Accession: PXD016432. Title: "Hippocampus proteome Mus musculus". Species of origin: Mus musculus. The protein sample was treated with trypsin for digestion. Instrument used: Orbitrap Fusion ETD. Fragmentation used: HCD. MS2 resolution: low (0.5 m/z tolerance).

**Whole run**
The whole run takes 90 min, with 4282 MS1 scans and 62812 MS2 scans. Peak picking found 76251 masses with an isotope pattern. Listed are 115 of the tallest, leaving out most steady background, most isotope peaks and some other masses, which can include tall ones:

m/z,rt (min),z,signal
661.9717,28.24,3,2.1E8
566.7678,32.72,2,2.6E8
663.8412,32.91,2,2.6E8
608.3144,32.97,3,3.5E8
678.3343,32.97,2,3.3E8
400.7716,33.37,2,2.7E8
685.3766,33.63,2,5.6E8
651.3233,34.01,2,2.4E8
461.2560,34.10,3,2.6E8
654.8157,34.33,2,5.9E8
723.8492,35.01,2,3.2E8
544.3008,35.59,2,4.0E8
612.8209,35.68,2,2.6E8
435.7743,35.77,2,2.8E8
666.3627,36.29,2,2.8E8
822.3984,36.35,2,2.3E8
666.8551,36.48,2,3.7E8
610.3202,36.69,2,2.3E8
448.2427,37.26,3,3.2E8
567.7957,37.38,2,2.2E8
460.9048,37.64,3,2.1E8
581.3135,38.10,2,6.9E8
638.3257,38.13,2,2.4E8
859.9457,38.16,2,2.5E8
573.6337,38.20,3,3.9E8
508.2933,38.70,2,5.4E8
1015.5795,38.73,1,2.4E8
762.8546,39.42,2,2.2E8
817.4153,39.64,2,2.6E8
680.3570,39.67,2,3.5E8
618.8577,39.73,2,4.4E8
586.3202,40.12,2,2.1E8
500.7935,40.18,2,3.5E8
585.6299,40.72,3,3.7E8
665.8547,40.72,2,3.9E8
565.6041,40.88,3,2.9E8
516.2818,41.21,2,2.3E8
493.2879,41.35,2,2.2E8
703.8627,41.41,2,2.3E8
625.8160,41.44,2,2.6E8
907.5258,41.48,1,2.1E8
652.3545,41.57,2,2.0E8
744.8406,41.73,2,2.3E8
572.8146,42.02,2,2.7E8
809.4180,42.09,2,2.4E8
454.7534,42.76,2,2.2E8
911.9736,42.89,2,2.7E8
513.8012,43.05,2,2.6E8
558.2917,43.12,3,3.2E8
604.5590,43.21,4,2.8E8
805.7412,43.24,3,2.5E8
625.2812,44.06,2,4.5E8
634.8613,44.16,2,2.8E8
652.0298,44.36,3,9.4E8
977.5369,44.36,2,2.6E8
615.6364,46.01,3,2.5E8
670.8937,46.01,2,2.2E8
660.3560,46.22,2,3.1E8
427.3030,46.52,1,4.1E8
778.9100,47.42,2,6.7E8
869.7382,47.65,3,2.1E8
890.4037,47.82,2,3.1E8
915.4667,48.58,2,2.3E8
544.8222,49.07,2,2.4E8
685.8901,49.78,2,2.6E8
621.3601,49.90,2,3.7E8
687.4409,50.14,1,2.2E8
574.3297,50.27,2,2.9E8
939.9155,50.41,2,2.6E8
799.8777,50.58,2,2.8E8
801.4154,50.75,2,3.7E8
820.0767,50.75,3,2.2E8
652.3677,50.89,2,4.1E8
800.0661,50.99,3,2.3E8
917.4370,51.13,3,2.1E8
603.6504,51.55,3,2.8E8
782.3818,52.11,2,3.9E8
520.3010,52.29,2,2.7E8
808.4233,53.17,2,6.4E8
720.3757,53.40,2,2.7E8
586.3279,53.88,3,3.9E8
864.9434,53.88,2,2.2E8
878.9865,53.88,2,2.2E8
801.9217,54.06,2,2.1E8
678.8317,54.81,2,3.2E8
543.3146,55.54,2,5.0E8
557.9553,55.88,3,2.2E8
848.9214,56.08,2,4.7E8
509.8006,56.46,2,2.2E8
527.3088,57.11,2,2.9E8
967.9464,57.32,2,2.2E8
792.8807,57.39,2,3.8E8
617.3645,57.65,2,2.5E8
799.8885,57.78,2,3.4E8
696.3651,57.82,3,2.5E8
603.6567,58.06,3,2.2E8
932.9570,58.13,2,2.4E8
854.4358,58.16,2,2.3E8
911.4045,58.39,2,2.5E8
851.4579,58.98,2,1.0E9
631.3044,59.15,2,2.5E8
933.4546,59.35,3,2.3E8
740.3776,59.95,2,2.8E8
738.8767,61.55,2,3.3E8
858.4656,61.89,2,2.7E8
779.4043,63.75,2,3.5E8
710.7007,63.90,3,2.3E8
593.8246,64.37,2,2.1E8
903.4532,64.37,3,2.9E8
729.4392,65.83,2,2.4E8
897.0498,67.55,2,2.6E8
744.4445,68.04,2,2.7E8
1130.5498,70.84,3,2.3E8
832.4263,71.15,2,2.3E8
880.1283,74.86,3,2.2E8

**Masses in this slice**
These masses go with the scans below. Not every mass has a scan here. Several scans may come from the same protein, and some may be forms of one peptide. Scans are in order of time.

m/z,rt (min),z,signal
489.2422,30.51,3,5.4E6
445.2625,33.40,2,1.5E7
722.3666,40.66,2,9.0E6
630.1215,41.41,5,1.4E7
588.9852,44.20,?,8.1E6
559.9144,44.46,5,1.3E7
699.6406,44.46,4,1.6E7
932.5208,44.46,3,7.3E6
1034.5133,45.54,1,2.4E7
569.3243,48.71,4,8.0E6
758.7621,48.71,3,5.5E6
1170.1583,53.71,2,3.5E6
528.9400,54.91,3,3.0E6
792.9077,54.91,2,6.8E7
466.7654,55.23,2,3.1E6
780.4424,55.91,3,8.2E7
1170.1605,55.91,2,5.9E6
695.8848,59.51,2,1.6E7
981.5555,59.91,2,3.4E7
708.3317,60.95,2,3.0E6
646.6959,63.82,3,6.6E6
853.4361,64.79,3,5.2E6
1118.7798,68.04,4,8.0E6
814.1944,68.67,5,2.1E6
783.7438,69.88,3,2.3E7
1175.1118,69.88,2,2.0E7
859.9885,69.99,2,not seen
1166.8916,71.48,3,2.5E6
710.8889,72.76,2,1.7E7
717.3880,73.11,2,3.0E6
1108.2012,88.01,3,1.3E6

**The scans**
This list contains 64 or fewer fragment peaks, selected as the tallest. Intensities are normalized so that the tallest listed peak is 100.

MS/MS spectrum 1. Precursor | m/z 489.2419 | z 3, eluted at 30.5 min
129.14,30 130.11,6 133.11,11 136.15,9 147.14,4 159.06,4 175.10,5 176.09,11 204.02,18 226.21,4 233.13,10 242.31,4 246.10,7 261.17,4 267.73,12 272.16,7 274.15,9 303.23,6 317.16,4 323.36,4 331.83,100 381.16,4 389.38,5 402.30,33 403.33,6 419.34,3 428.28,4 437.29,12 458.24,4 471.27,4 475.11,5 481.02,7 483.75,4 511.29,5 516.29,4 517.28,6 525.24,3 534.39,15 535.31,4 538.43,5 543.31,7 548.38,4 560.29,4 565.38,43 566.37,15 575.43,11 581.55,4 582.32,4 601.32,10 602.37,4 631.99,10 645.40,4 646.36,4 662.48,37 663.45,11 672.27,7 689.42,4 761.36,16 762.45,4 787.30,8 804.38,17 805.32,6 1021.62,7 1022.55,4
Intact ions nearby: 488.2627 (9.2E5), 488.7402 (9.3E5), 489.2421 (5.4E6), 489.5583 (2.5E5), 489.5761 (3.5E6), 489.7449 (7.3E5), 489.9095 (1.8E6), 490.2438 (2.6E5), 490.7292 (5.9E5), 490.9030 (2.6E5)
Best candidate: [Carbamyl]-C[Carbamidomethyl]LKDEDPYVRK - 90%
From: AP-2 complex subunit beta (Ap2b1, Q9DBG3) (or a close relative)
Labelled peaks: y1 at 147.14 | y2 at 303.23 | y3 at 402.30 | y4 at 565.38 | y5 at 662.48 | y5^2+ at 331.83 | y6^2+ at 389.38 | y8 at 1021.62 | y8^2+ at 511.29 | y9^2+ at 575.43 | y10^2+ at 631.99 | b1 at 204.02 | b2 at 317.16 | b4 at 560.29 | b5 at 689.42 | b6 at 804.38 | b9^2+ at 582.32 | y1-18 at 129.14 | y4-17 at 548.38 | y5-17 at 645.40 | b3-17 at 428.28 | b4-17 at 543.31 | b5-17 at 672.27 | b6-17 at 787.30 | a1 at 176.09 | imm(Y) at 136.15 | y3 iso1 at 403.33 | y4 iso1 at 566.37 | y5 iso1 at 663.45 | b6 iso1 at 805.32 | y8 iso1 at 1022.55

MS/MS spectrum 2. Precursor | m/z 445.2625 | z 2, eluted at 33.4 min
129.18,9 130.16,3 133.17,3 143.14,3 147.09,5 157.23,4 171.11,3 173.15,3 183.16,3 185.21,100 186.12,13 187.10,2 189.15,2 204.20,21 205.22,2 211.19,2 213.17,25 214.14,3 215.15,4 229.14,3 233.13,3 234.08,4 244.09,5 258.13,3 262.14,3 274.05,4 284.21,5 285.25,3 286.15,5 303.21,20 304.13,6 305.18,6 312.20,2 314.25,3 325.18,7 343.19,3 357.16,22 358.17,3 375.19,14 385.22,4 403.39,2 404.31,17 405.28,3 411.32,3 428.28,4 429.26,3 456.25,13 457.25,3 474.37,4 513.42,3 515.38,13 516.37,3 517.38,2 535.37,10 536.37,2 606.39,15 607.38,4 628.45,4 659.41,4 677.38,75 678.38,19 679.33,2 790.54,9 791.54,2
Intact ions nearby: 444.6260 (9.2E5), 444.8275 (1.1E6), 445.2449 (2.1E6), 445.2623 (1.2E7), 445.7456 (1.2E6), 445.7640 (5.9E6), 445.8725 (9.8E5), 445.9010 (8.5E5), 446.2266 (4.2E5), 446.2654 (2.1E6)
Best candidate: VIAAMTVGK - 99%
From: AP-2 complex subunit beta (Ap2b1, Q9DBG3)
Labelled peaks: y1 at 147.09 | y2 at 204.20 | y3 at 303.21 | y4 at 404.31 | y5 at 535.37 | y6 at 606.39 | y7 at 677.38 | y8 at 790.54 | b2 at 213.17 | b3 at 284.21 | y1-18 at 129.18 | y7-18 at 659.41 | a2 at 185.21 | y4 iso1 at 405.28 | y5 iso1 at 536.37 | y6 iso1 at 607.38 | y7 iso1 at 678.38 | y8 iso1 at 791.54

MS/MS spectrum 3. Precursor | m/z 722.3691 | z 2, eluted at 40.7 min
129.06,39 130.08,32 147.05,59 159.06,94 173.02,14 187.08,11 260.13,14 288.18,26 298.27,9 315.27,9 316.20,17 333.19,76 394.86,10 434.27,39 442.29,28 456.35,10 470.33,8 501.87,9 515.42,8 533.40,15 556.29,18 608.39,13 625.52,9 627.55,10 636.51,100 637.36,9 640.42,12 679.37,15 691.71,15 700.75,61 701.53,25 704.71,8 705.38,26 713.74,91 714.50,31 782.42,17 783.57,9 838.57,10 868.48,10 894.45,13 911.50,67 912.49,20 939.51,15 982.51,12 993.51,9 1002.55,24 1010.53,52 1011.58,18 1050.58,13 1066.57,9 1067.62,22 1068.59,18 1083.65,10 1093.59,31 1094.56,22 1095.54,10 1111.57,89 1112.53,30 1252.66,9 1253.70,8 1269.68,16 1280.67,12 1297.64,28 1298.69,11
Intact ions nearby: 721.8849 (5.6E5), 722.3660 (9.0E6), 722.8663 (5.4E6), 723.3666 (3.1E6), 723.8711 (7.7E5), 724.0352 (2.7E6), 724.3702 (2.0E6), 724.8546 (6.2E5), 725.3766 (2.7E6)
Best candidate: [Carbamyl]-ELRPNEEVTWK - 80%
From: NADH dehydrogenase [ubiquinone] 1 beta subcomplex subunit 1 (Ndufb1, P0DN34), if the peptide is right
Labelled peaks: y1 at 147.05 | y2 at 333.19 | y3 at 434.27 | y4 at 533.40 | y8 at 1002.55 | y8^2+ at 501.87 | y10^2+ at 636.51 | b1 at 173.02 | b3 at 442.29 | b6 at 782.42 | b7 at 911.50 | b7^2+ at 456.35 | b8 at 1010.53 | b9 at 1111.57 | b9^2+ at 556.29 | b10 at 1297.64 | y1-18 at 129.06 | y2-18 at 315.27 | y2-17 at 316.20 | y4-18 at 515.42 | b7-17 at 894.45 | b8-17 at 993.51 | b9-18 at 1093.59 | b10-17 at 1280.67 | a8 at 982.51 | a10 at 1269.68 | prec-18^2+ at 713.74 | imm(W) at 159.06 | b6 iso1 at 783.57 | b7 iso1 at 912.49 | b8 iso1 at 1011.58 | b9 iso1 at 1112.53 | b10 iso1 at 1298.69

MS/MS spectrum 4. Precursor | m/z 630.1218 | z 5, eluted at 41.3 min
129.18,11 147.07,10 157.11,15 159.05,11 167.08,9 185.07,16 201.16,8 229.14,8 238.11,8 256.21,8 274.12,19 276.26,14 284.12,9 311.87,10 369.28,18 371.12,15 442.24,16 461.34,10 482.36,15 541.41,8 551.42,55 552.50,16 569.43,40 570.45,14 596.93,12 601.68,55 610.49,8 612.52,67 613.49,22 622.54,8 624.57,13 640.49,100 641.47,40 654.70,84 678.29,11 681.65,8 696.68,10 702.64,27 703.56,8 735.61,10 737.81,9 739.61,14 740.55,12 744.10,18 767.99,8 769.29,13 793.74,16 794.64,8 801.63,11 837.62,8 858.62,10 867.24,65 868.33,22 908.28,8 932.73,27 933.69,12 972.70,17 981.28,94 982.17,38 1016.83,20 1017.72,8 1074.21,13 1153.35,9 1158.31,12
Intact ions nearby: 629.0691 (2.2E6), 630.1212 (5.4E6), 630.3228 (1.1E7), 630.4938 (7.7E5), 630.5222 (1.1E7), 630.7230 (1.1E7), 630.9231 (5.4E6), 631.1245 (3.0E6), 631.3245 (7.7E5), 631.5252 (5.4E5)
Best candidate: no confident match

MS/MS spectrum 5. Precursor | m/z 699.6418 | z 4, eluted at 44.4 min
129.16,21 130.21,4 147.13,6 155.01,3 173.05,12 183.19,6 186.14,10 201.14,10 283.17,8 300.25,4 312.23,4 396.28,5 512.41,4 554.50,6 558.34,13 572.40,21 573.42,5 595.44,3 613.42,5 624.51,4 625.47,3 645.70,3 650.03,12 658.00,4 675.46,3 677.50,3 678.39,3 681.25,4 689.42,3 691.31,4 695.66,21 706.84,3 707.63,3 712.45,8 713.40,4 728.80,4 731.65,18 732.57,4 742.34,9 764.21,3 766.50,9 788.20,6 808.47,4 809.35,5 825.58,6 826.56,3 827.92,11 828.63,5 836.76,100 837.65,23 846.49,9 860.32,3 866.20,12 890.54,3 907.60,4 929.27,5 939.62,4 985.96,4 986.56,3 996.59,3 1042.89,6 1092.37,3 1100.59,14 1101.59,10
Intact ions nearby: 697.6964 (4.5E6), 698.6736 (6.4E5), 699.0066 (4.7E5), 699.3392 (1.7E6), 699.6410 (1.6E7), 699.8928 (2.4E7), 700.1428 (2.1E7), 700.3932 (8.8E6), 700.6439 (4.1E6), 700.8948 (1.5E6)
Best candidate: AENGKLVINGKPITIFQERDPTNIK - 99%
From: Glyceraldehyde-3-phosphate dehydrogenase (Gapdh, P16858)
Labelled peaks: y1 at 147.13 | y5 at 572.40 | y9 at 1100.59 | y12^2+ at 731.65 | y13^2+ at 788.20 | y14^2+ at 836.76 | y14^3+ at 558.34 | y16^2+ at 929.27 | y19^2+ at 1092.37 | y23^3+ at 866.20 | b2 at 201.14 | b6 at 613.42 | b7 at 712.45 | b8 at 825.58 | b9 at 939.62 | b10 at 996.59 | b20^3+ at 742.34 | b23^3+ at 846.49 | y1-18 at 129.16 | b2-18 at 183.19 | a2 at 173.05 | y5 iso1 at 573.42 | b7 iso1 at 713.40 | y9 iso1 at 1101.59

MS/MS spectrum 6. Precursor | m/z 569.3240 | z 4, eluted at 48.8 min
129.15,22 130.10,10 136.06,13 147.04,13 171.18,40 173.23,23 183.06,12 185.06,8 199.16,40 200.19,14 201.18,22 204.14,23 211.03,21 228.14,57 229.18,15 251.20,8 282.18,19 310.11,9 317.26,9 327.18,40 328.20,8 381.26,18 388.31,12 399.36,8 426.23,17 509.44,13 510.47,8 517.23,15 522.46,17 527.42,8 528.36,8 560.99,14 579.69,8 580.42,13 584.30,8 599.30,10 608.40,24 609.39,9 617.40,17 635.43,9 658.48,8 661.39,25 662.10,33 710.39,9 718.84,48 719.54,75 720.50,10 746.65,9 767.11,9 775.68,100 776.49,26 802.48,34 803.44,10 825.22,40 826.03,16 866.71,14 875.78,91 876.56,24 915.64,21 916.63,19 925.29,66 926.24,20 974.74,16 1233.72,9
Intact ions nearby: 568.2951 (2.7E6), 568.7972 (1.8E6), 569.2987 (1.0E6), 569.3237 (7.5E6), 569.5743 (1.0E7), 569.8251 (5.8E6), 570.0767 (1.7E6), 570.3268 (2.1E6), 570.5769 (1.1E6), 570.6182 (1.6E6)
Best candidate: VQVVVTVLDYDKIGKNDAIGK - 99%
From: Synaptotagmin-1 (Syt1, P46096)
Labelled peaks: y1 at 147.04 | y2 at 204.14 | y3 at 317.26 | y4 at 388.31 | y6 at 617.40 | y8 at 802.48 | y9 at 915.64 | y10^2+ at 522.46 | y11^2+ at 579.69 | y12^2+ at 661.39 | y13^2+ at 718.84 | y14^2+ at 775.68 | y15^2+ at 825.22 | y16^2+ at 875.78 | y16^3+ at 584.30 | y17^2+ at 925.29 | y18^2+ at 974.74 | b2 at 228.14 | b3 at 327.18 | b4 at 426.23 | y1-18 at 129.15 | y6-18 at 599.30 | b6-18 at 608.40 | imm(Y) at 136.06 | y8 iso1 at 803.44

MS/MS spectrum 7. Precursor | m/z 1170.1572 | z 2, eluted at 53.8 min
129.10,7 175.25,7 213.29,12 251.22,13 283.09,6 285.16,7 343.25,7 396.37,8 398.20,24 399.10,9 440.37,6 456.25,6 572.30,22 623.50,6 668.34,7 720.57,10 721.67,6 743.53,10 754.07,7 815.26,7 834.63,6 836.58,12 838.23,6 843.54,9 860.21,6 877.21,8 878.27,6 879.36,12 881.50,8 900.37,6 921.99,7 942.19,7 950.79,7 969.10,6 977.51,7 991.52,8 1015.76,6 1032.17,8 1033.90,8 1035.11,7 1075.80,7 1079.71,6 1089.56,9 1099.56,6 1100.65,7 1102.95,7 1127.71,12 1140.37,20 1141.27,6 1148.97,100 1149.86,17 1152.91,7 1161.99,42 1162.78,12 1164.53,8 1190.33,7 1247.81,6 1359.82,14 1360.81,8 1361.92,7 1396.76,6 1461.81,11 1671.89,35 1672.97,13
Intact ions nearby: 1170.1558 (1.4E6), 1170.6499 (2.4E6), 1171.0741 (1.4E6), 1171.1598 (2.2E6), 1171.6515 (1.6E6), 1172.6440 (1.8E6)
Compared with scan 5, this peptide measures about 456.24 Da lighter. Shared peaks include that scan's y5, y9 and y14^2+.
Best candidate: LVINGK[Carbamyl]PITIFQERDPTNIK - 60%; else [Carbamyl]-LVINGKPITIFQERDPTNIK - 25%
These differ only in where the modification sits.
From: Glyceraldehyde-3-phosphate dehydrogenase (Gapdh, P16858)
Labelled peaks for the leading candidate: y5 at 572.30 | y7 at 843.54 | y9 at 1100.65 | y10 at 1247.81 | y12 at 1461.81 | y14 at 1671.89 | y14^2+ at 836.58 | y15^2+ at 921.99 | y16^2+ at 950.79 | b2 at 213.29 | b4 at 440.37 | b6 at 668.34 | y1-18 at 129.10 | b10-17 at 1075.80 | y14 iso1 at 1672.97

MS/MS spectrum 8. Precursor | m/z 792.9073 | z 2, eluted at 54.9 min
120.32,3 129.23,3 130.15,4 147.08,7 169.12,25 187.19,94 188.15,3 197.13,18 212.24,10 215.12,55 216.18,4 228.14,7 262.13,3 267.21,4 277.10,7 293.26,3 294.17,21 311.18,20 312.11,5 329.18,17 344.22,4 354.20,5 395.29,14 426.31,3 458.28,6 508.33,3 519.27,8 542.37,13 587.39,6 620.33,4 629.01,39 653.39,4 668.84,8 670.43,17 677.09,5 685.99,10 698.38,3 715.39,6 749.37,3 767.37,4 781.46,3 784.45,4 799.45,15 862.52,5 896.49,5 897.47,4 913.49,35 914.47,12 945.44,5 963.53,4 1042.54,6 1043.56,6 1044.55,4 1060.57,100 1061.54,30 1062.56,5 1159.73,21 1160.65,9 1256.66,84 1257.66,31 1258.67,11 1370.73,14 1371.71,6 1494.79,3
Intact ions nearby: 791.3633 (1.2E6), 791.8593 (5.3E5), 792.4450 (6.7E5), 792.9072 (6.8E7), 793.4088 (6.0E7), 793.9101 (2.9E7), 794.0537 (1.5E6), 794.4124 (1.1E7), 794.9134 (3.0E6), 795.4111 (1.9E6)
Best candidate: TLNPVFNEQFTFK - 99%
From: Synaptotagmin-1 (Syt1, P46096)
Labelled peaks: y1 at 147.08 | y2 at 294.17 | y3 at 395.29 | y4 at 542.37 | y5 at 670.43 | y6 at 799.45 | y7 at 913.49 | y8 at 1060.57 | y9 at 1159.73 | y10 at 1256.66 | y10^2+ at 629.01 | y11 at 1370.73 | y11^2+ at 685.99 | b2 at 215.12 | b3 at 329.18 | b4 at 426.31 | y1-18 at 129.23 | y1-17 at 130.15 | y5-17 at 653.39 | y6-18 at 781.46 | y7-17 at 896.49 | y8-18 at 1042.54 | b2-18 at 197.13 | b3-18 at 311.18 | b5-17 at 508.33 | a2 at 187.19 | y7 iso1 at 914.47 | y8 iso1 at 1061.54 | y9 iso1 at 1160.65 | y10 iso1 at 1257.66 | y11 iso1 at 1371.71

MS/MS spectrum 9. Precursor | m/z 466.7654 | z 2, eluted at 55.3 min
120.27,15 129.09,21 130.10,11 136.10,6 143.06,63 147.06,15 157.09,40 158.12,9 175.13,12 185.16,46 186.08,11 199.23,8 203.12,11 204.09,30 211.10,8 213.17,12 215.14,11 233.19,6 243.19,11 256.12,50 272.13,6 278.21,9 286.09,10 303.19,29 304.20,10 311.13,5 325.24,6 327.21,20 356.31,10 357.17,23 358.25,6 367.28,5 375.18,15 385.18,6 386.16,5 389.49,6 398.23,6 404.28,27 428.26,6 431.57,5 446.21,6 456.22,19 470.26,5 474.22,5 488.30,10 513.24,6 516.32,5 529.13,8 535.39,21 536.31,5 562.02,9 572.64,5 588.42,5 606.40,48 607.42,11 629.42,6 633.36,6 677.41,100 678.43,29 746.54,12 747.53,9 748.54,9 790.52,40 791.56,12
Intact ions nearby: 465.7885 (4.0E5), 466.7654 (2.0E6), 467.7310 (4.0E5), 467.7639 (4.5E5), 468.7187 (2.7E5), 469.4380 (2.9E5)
Against scan 2, this peptide measures about 43.01 Da heavier. Shared peaks include that scan's y1, y2, y3, y4, y5, y6, y7 and y8. Shifted by that mass: that scan's b2 to 256.12, b3 to 327.21.
Best candidate: [Carbamyl]-VIAAMTVGK - 90%
From: AP-2 complex subunit beta (Ap2b1, Q9DBG3)
Labelled peaks: y1 at 147.06 | y2 at 204.09 | y3 at 303.19 | y4 at 404.28 | y5 at 535.39 | y6 at 606.40 | y7 at 677.41 | y8 at 790.52 | b1 at 143.06 | b2 at 256.12 | b3 at 327.21 | b4 at 398.23 | y1-18 at 129.09 | y6-18 at 588.42 | y5 iso1 at 536.31 | y6 iso1 at 607.42 | y7 iso1 at 678.43 | y8 iso1 at 791.56

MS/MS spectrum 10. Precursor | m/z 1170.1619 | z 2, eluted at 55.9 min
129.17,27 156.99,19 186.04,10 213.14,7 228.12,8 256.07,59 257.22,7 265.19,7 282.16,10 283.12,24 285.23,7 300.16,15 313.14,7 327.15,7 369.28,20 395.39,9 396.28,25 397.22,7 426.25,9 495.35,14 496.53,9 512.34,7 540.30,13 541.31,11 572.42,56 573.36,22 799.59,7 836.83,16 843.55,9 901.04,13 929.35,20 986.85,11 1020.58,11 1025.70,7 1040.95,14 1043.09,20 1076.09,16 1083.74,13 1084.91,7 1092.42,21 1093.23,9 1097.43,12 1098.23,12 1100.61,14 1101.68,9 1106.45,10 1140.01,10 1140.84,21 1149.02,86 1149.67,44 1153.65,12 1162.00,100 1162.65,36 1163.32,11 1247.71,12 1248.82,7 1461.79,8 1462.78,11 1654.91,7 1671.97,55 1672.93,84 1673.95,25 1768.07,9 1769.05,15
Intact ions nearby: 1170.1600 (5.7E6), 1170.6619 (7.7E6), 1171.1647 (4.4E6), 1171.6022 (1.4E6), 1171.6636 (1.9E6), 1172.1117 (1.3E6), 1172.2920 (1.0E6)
Relative to scan 5, the neutral mass is about 456.23 Da lighter. Shared peaks include that scan's y5, y9, y14^2+ and y16^2+. Moved by the same mass: that scan's b6 to 156.99 (b1 here), b7 to 256.07 (b2 here), b8 to 369.28 (b3 here), b10 to 540.30 (b5 here).
Best candidate: [Carbamyl]-LVINGKPITIFQERDPTNIK - 85%
From: Glyceraldehyde-3-phosphate dehydrogenase (Gapdh, P16858)
Labelled peaks: y5 at 572.42 | y7 at 843.55 | y9 at 1100.61 | y10 at 1247.71 | y12 at 1461.79 | y14 at 1671.97 | y14^2+ at 836.83 | y16^2+ at 929.35 | b1 at 156.99 | b2 at 256.07 | b3 at 369.28 | b5 at 540.30 | b15 at 1768.07 | b19^2+ at 1097.43 | y14-17 at 1654.91 | a2 at 228.12 | a5 at 512.34 | a1 or y1-18 at 129.17 | y19^2+ or b10 at 1092.42 | prec-17^2+ at 1162.00 | y5 iso1 at 573.36 | y9 iso1 at 1101.68 | y10 iso1 at 1248.82

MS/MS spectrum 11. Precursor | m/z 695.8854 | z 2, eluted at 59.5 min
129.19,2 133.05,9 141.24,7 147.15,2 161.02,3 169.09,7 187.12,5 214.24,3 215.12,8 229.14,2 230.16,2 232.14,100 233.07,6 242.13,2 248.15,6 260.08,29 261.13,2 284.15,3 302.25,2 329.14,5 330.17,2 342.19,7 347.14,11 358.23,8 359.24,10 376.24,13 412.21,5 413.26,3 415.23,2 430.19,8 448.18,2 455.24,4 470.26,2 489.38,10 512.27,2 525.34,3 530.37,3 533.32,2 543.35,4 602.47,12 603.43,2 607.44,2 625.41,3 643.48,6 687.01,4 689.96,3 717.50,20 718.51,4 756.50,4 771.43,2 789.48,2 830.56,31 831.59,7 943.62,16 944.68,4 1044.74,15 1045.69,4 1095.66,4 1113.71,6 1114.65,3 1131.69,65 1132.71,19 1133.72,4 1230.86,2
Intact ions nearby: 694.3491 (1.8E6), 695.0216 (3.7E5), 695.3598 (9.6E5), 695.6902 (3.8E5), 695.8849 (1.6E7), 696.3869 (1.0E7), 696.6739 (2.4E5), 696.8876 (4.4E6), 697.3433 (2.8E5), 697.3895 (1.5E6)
Best candidate: C[Carbamidomethyl]VSTLLDLIQTK - 99%
From: AP-2 complex subunit beta (Ap2b1, Q9DBG3) (or a close relative)
Labelled peaks: y1 at 147.15 | y2 at 248.15 | y3 at 376.24 | y4 at 489.38 | y5 at 602.47 | y6 at 717.50 | y7 at 830.56 | y8 at 943.62 | y9 at 1044.74 | y10 at 1131.69 | y11 at 1230.86 | b2 at 260.08 | b3 at 347.14 | b4 at 448.18 | b7 at 789.48 | y1-18 at 129.19 | y2-18 at 230.16 | y3-18 at 358.23 | y10-18 at 1113.71 | b2-18 at 242.13 | b3-18 at 329.14 | b4-18 at 430.19 | b5-18 at 543.35 | b7-18 at 771.43 | a1 at 133.05 | a2 at 232.14 | a5 at 533.32 | y3-17 or y6^2+ at 359.24 | prec-18^2+ at 687.01 | y5 iso1 at 603.43 | y6 iso1 at 718.51 | y7 iso1 at 831.59 | y8 iso1 at 944.68 | y9 iso1 at 1045.69 | y10 iso1 at 1132.71

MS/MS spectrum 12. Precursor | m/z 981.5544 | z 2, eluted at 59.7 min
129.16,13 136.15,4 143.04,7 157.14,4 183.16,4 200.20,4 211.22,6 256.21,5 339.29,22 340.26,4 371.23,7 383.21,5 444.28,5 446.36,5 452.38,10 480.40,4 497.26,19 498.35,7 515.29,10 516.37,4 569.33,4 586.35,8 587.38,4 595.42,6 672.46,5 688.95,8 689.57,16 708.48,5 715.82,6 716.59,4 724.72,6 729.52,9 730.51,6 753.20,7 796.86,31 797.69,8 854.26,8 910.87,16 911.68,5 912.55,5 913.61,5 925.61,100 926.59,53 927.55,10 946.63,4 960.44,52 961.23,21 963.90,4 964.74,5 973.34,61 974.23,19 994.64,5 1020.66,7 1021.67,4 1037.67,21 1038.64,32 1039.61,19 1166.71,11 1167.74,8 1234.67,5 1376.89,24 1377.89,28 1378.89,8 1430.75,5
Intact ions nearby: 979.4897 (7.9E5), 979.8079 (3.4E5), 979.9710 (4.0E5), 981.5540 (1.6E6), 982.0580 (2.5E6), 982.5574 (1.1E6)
Best candidate: QPLFSPGPRGPVLTPSRR - 60%
From: Protein FAM110A (Fam110a, Q8R184), if the peptide is right
Labelled peaks: y4 at 515.29 | y6 at 729.52 | y8 at 925.61 | b3 at 339.29 | b10 at 1037.67 | y1-18 at 157.14 | y9-18 at 964.74 | b10-17 at 1020.66 | b14-17 at 1430.75 | y4 iso1 at 516.37 | y6 iso1 at 730.51 | y8 iso1 at 926.59 | b10-17 iso1 at 1021.67

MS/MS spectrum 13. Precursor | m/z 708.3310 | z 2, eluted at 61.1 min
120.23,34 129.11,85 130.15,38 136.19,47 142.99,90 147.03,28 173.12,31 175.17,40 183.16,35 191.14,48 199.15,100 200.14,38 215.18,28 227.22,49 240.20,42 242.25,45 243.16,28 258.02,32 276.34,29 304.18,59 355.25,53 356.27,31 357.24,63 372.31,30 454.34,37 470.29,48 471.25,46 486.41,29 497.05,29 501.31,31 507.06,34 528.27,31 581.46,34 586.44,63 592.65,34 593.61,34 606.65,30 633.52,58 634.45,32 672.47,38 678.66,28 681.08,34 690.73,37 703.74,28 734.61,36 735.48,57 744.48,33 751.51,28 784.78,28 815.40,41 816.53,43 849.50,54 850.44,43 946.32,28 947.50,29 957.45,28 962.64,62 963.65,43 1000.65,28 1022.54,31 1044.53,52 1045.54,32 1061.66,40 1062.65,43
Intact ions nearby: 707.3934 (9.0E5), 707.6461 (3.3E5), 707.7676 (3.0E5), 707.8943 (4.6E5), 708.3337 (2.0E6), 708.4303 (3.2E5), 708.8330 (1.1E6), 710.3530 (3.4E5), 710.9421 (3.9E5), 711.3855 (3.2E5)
Best candidate: [Carbamyl]-VVDLMAYM[Oxidation]ASKE - 90%
From: Glyceraldehyde-3-phosphate dehydrogenase (Gapdh, P16858)
Labelled peaks: y2 at 276.34 | y6 at 744.48 | y7 at 815.40 | y8 at 946.32 | b1 at 142.99 | b2 at 242.25 | b3 at 357.24 | b4 at 470.29 | imm(Y) at 136.19

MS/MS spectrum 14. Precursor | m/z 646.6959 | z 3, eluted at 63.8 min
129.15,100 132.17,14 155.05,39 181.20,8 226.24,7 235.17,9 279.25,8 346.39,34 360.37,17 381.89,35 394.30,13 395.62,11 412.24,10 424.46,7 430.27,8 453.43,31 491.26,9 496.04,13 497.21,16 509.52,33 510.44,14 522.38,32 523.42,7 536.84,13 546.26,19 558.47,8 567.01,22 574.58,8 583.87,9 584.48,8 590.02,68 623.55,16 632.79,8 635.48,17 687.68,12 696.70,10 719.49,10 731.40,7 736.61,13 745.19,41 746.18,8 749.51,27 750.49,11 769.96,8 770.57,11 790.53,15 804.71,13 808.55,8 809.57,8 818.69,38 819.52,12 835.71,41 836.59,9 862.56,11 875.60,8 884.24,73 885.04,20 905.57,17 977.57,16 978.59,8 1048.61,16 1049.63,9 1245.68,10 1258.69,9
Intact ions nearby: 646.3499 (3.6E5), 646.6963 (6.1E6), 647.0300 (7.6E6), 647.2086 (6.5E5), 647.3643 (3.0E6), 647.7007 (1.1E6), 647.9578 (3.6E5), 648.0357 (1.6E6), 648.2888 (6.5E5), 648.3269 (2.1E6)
Best candidate: none found

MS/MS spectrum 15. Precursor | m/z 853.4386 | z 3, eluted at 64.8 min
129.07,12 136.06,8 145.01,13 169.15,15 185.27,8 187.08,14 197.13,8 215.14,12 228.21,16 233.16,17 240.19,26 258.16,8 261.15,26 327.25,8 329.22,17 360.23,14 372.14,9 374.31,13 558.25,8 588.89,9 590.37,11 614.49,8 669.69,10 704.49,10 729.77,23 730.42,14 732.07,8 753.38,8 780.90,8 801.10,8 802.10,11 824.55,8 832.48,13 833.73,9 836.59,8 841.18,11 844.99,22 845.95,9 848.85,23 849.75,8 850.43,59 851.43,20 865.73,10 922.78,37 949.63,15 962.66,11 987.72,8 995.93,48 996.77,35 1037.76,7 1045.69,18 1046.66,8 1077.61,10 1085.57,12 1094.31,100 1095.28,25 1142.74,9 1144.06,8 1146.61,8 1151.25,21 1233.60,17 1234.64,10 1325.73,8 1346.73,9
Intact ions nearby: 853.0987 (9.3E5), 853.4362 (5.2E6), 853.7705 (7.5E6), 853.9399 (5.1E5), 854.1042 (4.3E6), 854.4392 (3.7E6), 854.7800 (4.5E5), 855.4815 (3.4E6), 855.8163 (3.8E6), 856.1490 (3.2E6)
Best candidate: [Carbamyl]-TLNPVFNEQFTFKVPYSELGGK - 80%
From: Synaptotagmin-1 (Syt1, P46096), if the peptide is right
Labelled peaks: y3 at 261.15 | y4 at 374.31 | y6 at 590.37 | y7 at 753.38 | y8 at 850.43 | y9 at 949.63 | y10 at 1077.61 | y12 at 1325.73 | y14^2+ at 801.10 | y15^2+ at 865.73 | y16^2+ at 922.78 | y17^2+ at 995.93 | y18^2+ at 1045.69 | y19^2+ at 1094.31 | y19^3+ at 729.77 | y20^2+ at 1151.25 | b1 at 145.01 | b2 at 258.16 | b3 at 372.14 | b10 at 1233.60 | y1-18 at 129.07 | y2-17 at 187.08 | y8-18 at 832.48 | b2-18 at 240.19 | imm(Y) at 136.06 | y8 iso1 at 851.43 | b10 iso1 at 1234.64

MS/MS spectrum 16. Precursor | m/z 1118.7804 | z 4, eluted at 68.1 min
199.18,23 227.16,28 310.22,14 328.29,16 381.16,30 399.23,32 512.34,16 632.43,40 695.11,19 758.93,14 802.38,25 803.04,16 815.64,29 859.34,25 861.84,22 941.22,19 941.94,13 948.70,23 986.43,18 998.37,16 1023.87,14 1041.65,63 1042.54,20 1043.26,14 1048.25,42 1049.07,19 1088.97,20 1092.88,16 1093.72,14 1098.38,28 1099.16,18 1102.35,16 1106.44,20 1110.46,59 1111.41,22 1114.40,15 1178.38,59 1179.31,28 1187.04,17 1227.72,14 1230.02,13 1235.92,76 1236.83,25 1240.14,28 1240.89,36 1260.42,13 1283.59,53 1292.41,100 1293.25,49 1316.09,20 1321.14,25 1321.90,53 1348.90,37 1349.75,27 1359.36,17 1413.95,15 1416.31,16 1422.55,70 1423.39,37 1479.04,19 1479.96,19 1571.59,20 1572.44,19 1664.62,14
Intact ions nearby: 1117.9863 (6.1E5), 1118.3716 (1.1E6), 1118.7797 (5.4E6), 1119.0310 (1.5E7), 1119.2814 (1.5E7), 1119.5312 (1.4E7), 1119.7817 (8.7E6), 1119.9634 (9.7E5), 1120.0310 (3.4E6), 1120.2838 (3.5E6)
Best candidate: LLTALNEC[Carbamidomethyl]TEWGQIFILDC[Carbamidomethyl]LSNYNPKDDREAQSIC[Carbamidomethyl]ER - 99%
From: AP-2 complex subunit beta (Ap2b1, Q9DBG3)
Labelled peaks: y10^2+ at 632.43 | y13^2+ at 802.38 | y14^2+ at 859.34 | y15^2+ at 941.22 | y17^2+ at 1041.65 | y18^2+ at 1098.38 | y19^2+ at 1178.38 | y20^2+ at 1235.92 | y21^2+ at 1292.41 | y21^3+ at 861.84 | y22^2+ at 1348.90 | y23^2+ at 1422.55 | y23^3+ at 948.70 | y24^2+ at 1479.04 | y24^3+ at 986.43 | y26^2+ at 1571.59 | y26^3+ at 1048.25 | y27^2+ at 1664.62 | y32^3+ at 1321.14 | y35^3+ at 1416.31 | b2 at 227.16 | b3 at 328.29 | b4 at 399.23 | b5 at 512.34 | b14^2+ at 815.64 | y18-18^2+ at 1088.97 | b3-18 at 310.22 | b4-18 at 381.16 | a2 at 199.18 | b9-18 or y16^2+ at 998.37 | b20-18^2+ or y29^3+ at 1187.04 | prec-18^4+ at 1114.40

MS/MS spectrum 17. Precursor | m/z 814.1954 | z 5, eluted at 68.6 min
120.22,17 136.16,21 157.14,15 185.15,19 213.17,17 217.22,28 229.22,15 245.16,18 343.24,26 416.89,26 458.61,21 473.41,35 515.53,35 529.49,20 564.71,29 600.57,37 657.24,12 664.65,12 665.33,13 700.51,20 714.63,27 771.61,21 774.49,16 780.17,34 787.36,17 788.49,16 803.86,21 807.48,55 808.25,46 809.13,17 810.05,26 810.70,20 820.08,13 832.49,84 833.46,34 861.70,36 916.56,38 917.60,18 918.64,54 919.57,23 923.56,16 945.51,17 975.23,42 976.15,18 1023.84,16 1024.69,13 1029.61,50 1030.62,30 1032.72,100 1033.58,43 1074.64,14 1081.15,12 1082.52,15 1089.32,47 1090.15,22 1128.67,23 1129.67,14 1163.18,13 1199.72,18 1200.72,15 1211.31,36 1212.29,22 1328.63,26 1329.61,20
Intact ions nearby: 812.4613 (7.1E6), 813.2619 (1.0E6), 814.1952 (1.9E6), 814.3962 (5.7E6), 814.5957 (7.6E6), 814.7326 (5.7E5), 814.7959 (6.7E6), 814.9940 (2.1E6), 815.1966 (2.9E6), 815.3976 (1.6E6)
Best candidate: AAIC[Carbamidomethyl]SGKVEIVAINDPFIDLNYMVYM[Carbamidomethyl]FQYDSTHGK - 20%; else AAIC[Carbamidomethyl]SGKVEIVAINDPFIDLNYM[Carbamidomethyl]VYMFQYDSTHGK - 15%
These differ only in where the modification sits.
From: Glyceraldehyde-3-phosphate dehydrogenase (Gapdh, P16858), if the peptide is right
Labelled peaks for the leading candidate: y5 at 529.49 | y7 at 807.48 | y9 at 1082.52 | y13^2+ at 832.49 | b8 at 787.36 | b9 at 916.56 | b10 at 1029.61 | b10^2+ at 515.53 | b11 at 1128.67 | b12 at 1199.72 | b12^2+ at 600.57 | b13^2+ at 657.24 | b15^2+ at 771.61 | b16^2+ at 820.08 | imm(F) at 120.22 | imm(Y) at 136.16 | b9 iso1 at 917.60 | b10 iso1 at 1030.62 | b11 iso1 at 1129.67 | b12 iso1 at 1200.72

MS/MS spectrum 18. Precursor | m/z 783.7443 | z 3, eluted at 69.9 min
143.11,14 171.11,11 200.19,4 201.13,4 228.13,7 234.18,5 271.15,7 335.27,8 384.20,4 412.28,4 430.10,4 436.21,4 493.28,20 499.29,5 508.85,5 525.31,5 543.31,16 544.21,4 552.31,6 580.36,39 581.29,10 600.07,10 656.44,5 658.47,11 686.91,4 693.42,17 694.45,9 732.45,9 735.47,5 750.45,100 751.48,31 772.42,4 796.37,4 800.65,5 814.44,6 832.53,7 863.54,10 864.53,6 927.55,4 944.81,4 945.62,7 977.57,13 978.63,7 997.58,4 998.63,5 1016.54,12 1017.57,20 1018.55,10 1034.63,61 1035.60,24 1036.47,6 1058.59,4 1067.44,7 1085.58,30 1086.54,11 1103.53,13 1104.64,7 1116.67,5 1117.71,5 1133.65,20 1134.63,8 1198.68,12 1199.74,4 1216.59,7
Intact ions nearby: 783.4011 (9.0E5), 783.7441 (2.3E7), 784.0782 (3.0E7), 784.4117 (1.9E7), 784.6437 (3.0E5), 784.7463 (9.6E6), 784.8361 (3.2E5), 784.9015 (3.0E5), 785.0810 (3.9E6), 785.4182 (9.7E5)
Best candidate: GLGSDLDSSLASLVGNLGISGTTSK - 99%
From: Clathrin coat assembly protein AP180 (Snap91, Q61548)
Labelled peaks: y2 at 234.18 | y3 at 335.27 | y4 at 436.21 | y5 at 493.28 | y6 at 580.36 | y7 at 693.42 | y8 at 750.45 | y9 at 863.54 | y10 at 977.57 | y11 at 1034.63 | y12 at 1133.65 | b2 at 171.11 | b3 at 228.13 | b5 at 430.10 | b6 at 543.31 | b9 at 832.53 | b10 at 945.62 | b11 at 1016.54 | b12 at 1103.53 | b12^2+ at 552.31 | b13 at 1216.59 | b15^2+ at 686.91 | b17^2+ at 800.65 | b23^2+ at 1058.59 | y8-18 at 732.45 | y11-17 at 1017.57 | y12-17 at 1116.67 | b5-18 at 412.28 | b6-18 at 525.31 | b9-18 at 814.44 | b10-18 at 927.55 | b12-18 at 1085.58 | b13-18 at 1198.68 | b13-18^2+ at 600.07 | a2 at 143.11 | a3 at 200.19 | b6 iso1 at 544.21 | y6 iso1 at 581.29 | y7 iso1 at 694.45 | y8 iso1 at 751.48 | y9 iso1 at 864.53 | y10 iso1 at 978.63 | y11-17 iso1 at 1018.55 | y11 iso1 at 1035.60 | b12-18 iso1 at 1086.54 | b12 iso1 at 1104.64 | y12 iso1 at 1134.63 | b13-18 iso1 at 1199.74

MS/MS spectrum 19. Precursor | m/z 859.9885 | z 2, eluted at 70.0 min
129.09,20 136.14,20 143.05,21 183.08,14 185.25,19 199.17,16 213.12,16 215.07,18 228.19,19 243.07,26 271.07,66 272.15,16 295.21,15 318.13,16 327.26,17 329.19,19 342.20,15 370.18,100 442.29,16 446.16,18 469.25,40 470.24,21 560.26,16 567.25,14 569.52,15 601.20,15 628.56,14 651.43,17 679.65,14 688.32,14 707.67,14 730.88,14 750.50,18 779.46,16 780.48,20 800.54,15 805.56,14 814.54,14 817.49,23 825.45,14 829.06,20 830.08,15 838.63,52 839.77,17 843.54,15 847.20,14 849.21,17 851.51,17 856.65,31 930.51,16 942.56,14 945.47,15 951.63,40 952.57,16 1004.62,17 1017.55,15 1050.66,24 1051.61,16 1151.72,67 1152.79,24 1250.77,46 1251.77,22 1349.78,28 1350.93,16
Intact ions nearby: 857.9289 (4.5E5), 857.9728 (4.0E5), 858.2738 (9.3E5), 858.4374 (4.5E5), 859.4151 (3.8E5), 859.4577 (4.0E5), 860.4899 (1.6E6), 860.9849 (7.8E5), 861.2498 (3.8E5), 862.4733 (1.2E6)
Best candidate: [Carbamyl]-VQVVVTVLDYDKIGK - 60%; else [Carbamyl]-VQVVVTVLDYDKLGK - 25%
These differ only by I and L, which have the same mass.
From: Synaptotagmin-1 (Syt1, P46096) (or a close relative)
Labelled peaks for the leading candidate: y5 at 560.26 | y7 at 838.63 | y8 at 951.63 | y9 at 1050.66 | y10 at 1151.72 | y11 at 1250.77 | y12 at 1349.78 | b1 at 143.05 | b2 at 271.07 | b3 at 370.18 | b4 at 469.25 | y1-18 at 129.09 | b6-18 at 651.43 | b7-18 at 750.50 | a2 at 243.07 | a3 at 342.20 | imm(Y) at 136.14 | y7 iso1 at 839.77 | y8 iso1 at 952.57 | y9 iso1 at 1051.61 | y10 iso1 at 1152.79 | y11 iso1 at 1251.77 | y12 iso1 at 1350.93

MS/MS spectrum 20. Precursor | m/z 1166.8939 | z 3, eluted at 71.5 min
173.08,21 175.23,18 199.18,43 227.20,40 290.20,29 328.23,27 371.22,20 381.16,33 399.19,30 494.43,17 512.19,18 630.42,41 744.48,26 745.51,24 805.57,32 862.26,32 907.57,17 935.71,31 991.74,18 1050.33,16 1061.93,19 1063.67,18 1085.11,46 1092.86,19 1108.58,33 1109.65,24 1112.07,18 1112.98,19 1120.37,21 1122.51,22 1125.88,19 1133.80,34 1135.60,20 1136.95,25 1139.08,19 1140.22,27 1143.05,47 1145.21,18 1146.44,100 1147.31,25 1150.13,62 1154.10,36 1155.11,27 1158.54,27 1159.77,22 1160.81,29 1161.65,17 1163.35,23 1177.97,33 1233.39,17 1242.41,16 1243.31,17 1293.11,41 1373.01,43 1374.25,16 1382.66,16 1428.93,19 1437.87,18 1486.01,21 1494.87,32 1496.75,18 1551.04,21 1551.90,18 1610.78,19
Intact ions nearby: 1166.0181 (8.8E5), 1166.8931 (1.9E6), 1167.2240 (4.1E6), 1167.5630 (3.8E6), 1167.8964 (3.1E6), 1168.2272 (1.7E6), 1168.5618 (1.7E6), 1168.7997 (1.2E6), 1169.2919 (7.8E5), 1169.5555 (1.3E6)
Compared with scan 16, the neutral mass is about 973.43 Da lighter. Shared peaks include that scan's b2, b3 and b4. Shifted by that mass, divided by the ion's charge: that scan's y21^2+ to 805.57 (y13^2+ here), y23^2+ to 935.71 (y15^2+ here), y27^2+ to 1177.97 (y19^2+ here).
Best candidate: LLTALNEC[Carbamidomethyl]TEWGQIFILDC[Carbamidomethyl]LSNYNPKDDR - 99%
From: AP-2 complex subunit beta (Ap2b1, Q9DBG3)
Labelled peaks: y1 at 175.23 | y2 at 290.20 | y5 at 630.42 | y6 at 744.48 | y7 at 907.57 | y9 at 1108.58 | y12 at 1496.75 | y13^2+ at 805.57 | y15^2+ at 935.71 | y19^2+ at 1177.97 | y20^2+ at 1242.41 | y21^2+ at 1293.11 | y22^2+ at 1373.01 | y25^2+ at 1551.04 | b2 at 227.20 | b3 at 328.23 | b4 at 399.19 | b5-18 at 494.43 | a2 at 199.18 | y14^2+ or y21^3+ at 862.26 | y9 iso1 at 1109.65

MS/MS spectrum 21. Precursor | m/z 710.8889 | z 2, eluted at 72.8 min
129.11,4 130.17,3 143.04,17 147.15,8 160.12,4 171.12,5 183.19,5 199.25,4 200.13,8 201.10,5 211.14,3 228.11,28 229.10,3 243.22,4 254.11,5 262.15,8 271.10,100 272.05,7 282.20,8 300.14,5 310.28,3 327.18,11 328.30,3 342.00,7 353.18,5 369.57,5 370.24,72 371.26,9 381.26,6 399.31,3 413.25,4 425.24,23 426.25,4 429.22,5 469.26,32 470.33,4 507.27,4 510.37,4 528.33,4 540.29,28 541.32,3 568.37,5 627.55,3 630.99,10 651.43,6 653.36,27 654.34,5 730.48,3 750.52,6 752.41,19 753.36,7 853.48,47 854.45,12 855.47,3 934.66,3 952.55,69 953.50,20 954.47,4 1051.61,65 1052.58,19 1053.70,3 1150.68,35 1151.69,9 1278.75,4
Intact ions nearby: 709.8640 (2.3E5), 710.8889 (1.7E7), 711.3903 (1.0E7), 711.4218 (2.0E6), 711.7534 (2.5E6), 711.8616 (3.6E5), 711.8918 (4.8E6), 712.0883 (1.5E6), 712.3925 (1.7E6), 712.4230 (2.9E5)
Best candidate: [Carbamyl]-VQVVVTVLDYDK - 85%
From: Synaptotagmin-1 (Syt1, P46096) (or a close relative)
Labelled peaks: y1 at 147.15 | y2 at 262.15 | y3 at 425.24 | y4 at 540.29 | y5 at 653.36 | y6 at 752.41 | y7 at 853.48 | y8 at 952.55 | y9 at 1051.61 | y10 at 1150.68 | y11 at 1278.75 | b1 at 143.04 | b2 at 271.10 | b3 at 370.24 | b4 at 469.26 | b5 at 568.37 | y1-18 at 129.11 | y8-18 at 934.66 | y11-18^2+ at 630.99 | b2-17 at 254.11 | b3-17 at 353.18 | b6-18 at 651.43 | b7-18 at 750.52 | a2 at 243.22 | b3 iso1 at 371.26 | y3 iso1 at 426.25 | b4 iso1 at 470.33 | y4 iso1 at 541.32 | y5 iso1 at 654.34 | y6 iso1 at 753.36 | y7 iso1 at 854.45 | y8 iso1 at 953.50 | y9 iso1 at 1052.58 | y10 iso1 at 1151.69

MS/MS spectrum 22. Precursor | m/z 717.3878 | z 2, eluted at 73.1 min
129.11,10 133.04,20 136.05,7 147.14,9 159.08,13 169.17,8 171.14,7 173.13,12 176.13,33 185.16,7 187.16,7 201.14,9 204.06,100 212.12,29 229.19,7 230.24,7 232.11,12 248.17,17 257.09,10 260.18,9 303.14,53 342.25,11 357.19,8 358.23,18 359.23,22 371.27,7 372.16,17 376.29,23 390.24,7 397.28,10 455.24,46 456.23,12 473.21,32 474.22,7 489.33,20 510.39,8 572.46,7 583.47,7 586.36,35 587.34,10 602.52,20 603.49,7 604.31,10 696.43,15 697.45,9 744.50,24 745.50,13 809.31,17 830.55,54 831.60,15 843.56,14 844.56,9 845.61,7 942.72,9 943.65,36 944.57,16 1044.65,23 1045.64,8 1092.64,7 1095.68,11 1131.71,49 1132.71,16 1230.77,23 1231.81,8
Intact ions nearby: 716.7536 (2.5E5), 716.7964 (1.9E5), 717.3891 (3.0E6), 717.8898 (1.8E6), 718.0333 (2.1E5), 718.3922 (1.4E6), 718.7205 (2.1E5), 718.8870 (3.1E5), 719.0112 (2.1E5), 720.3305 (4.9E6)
Compared with scan 11, the neutral mass is about 43.00 Da heavier. Recurring here: scan 11's y3, y4, y5, y7, y8, y9, y10 and y11. Moved by the same mass: scan 11's b2 to 303.14, b3 to 390.24.
Best candidate: [Carbamyl]-C[Carbamidomethyl]VSTLLDLIQTK - 90%
From: AP-2 complex subunit beta (Ap2b1, Q9DBG3) (or a close relative)
Labelled peaks: y1 at 147.14 | y2 at 248.17 | y3 at 376.29 | y4 at 489.33 | y5 at 602.52 | y7 at 830.55 | y8 at 943.65 | y9 at 1044.65 | y10 at 1131.71 | y11 at 1230.77 | b1 at 204.06 | b2 at 303.14 | b3 at 390.24 | b5 at 604.31 | y1-18 at 129.11 | y3-18 at 358.23 | b3-18 at 372.16 | b4-18 at 473.21 | b5-18 at 586.36 | a1 at 176.13 | y3-17 or y6^2+ at 359.23 | b5-18 iso1 at 587.34 | y5 iso1 at 603.49 | y7 iso1 at 831.60 | y8 iso1 at 944.57 | y9 iso1 at 1045.64 | y10 iso1 at 1132.71 | y11 iso1 at 1231.81

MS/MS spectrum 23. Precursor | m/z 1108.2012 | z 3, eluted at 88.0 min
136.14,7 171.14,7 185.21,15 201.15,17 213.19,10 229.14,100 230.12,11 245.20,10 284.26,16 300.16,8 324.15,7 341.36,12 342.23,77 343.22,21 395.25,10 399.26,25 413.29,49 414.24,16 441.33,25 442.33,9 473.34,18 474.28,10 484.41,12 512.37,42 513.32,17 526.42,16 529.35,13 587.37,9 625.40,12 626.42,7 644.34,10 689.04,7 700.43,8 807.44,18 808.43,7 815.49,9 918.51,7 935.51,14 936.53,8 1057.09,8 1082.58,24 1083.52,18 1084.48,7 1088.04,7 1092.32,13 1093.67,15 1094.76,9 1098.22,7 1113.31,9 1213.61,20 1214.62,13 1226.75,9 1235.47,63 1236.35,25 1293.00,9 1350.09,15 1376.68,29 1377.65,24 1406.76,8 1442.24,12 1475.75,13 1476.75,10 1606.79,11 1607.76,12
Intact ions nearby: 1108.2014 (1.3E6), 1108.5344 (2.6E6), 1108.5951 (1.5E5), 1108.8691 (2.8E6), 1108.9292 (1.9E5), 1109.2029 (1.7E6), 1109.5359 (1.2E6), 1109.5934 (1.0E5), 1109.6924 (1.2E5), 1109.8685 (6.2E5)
Best candidate: VEIVAINDPFIDLNYMVYMFQYDSTHGK - 99%
From: Glyceraldehyde-3-phosphate dehydrogenase (Gapdh, P16858)
Labelled peaks: y3 at 341.36 | y3^2+ at 171.14 | y4 at 442.33 | y5 at 529.35 | y6 at 644.34 | y7 at 807.44 | y8 at 935.51 | y9 at 1082.58 | y10 at 1213.61 | y11 at 1376.68 | y11^2+ at 689.04 | y12 at 1475.75 | y13 at 1606.79 | y18^2+ at 1113.31 | y20^2+ at 1235.47 | y21^2+ at 1293.00 | y22^2+ at 1350.09 | b2 at 229.14 | b3 at 342.23 | b4 at 441.33 | b5 at 512.37 | b6 at 625.40 | y8-17 at 918.51 | a2 at 201.15 | a4 at 413.29 | a5 at 484.41 | imm(Y) at 136.14 | b5 iso1 at 513.32 | y7 iso1 at 808.43 | y8 iso1 at 936.53 | y9 iso1 at 1083.52 | y10 iso1 at 1214.62 | y11 iso1 at 1377.65 | y12 iso1 at 1476.75 | y13 iso1 at 1607.76

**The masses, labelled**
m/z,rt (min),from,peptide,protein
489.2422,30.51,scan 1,[Carbamyl]-C[Carbamidomethyl]LKDEDPYVRK,Ap2b1 (or a close relative)
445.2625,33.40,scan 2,VIAAMTVGK,Ap2b1
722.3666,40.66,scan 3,[Carbamyl]-ELRPNEEVTWK (uncertain),"Ndufb1, if the peptide is right"
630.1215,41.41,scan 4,unassigned,-
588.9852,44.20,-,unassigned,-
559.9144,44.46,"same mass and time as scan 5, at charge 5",AENGKLVINGKPITIFQERDPTNIK,Gapdh
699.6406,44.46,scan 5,AENGKLVINGKPITIFQERDPTNIK,Gapdh
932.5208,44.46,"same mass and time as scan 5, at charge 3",AENGKLVINGKPITIFQERDPTNIK,Gapdh
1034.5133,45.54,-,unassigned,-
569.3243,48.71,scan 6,VQVVVTVLDYDKIGKNDAIGK,Syt1
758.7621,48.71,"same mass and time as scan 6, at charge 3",VQVVVTVLDYDKIGKNDAIGK,Syt1
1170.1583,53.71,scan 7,LVINGK[Carbamyl]PITIFQERDPTNIK (site uncertain),Gapdh
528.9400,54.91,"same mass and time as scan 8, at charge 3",TLNPVFNEQFTFK,Syt1
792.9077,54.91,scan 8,TLNPVFNEQFTFK,Syt1
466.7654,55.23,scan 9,[Carbamyl]-VIAAMTVGK,Ap2b1
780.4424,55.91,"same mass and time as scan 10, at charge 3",[Carbamyl]-LVINGKPITIFQERDPTNIK,Gapdh
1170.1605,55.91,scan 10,[Carbamyl]-LVINGKPITIFQERDPTNIK,Gapdh
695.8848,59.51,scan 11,C[Carbamidomethyl]VSTLLDLIQTK,Ap2b1 (or a close relative)
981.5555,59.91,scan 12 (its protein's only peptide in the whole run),QPLFSPGPRGPVLTPSRR (uncertain),"Fam110a, if the peptide is right (rests on one peptide)"
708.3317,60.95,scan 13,[Carbamyl]-VVDLMAYM[Oxidation]ASKE,Gapdh
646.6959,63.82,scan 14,unassigned,-
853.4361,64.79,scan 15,[Carbamyl]-TLNPVFNEQFTFKVPYSELGGK (uncertain),"Syt1, if the peptide is right"
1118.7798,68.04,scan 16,LLTALNEC[Carbamidomethyl]TEWGQIFILDC[Carbamidomethyl]LSNYNPKDDREAQSIC[Carbamidomethyl]ER,Ap2b1
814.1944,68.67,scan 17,AAIC[Carbamidomethyl]SGKVEIVAINDPFIDLNYMVYM[Carbamidomethyl]FQYDSTHGK (only a guess),"Gapdh, if the peptide is right"
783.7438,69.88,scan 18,GLGSDLDSSLASLVGNLGISGTTSK,Snap91
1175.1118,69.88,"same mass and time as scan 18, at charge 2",GLGSDLDSSLASLVGNLGISGTTSK,Snap91
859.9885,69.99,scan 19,[Carbamyl]-VQVVVTVLDYDKIGK (I or L uncertain),Syt1 (or a close relative)
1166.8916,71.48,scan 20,LLTALNEC[Carbamidomethyl]TEWGQIFILDC[Carbamidomethyl]LSNYNPKDDR,Ap2b1
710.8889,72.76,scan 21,[Carbamyl]-VQVVVTVLDYDK,Syt1 (or a close relative)
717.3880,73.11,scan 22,[Carbamyl]-C[Carbamidomethyl]VSTLLDLIQTK,Ap2b1 (or a close relative)
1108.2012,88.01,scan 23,VEIVAINDPFIDLNYMVYMFQYDSTHGK,Gapdh

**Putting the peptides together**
- Scans 1, 2, 9, 11, 16, 20 and 22: 5 peptides of AP-2 complex subunit beta (Ap2b1, Q9DBG3). These scans cover residues 37-45, 129-139, 207-243 and 391-402 of its 937 residues. 2 of the peptides could also come from a close relative.
- Scans 5, 7, 10, 13 and 23: 4 peptides of Glyceraldehyde-3-phosphate dehydrogenase (Gapdh, P16858). These scans cover residues 26-53, 60-84 and 322-333 of its 333 residues. Scan 17 may belong here too.
- Scans 6, 8, 19 and 21: 4 peptides of Synaptotagmin-1 (Syt1, P46096). These scans cover residues 201-213 and 355-375 of its 421 residues. 2 of the peptides could also come from a close relative. Scan 15 may belong here too.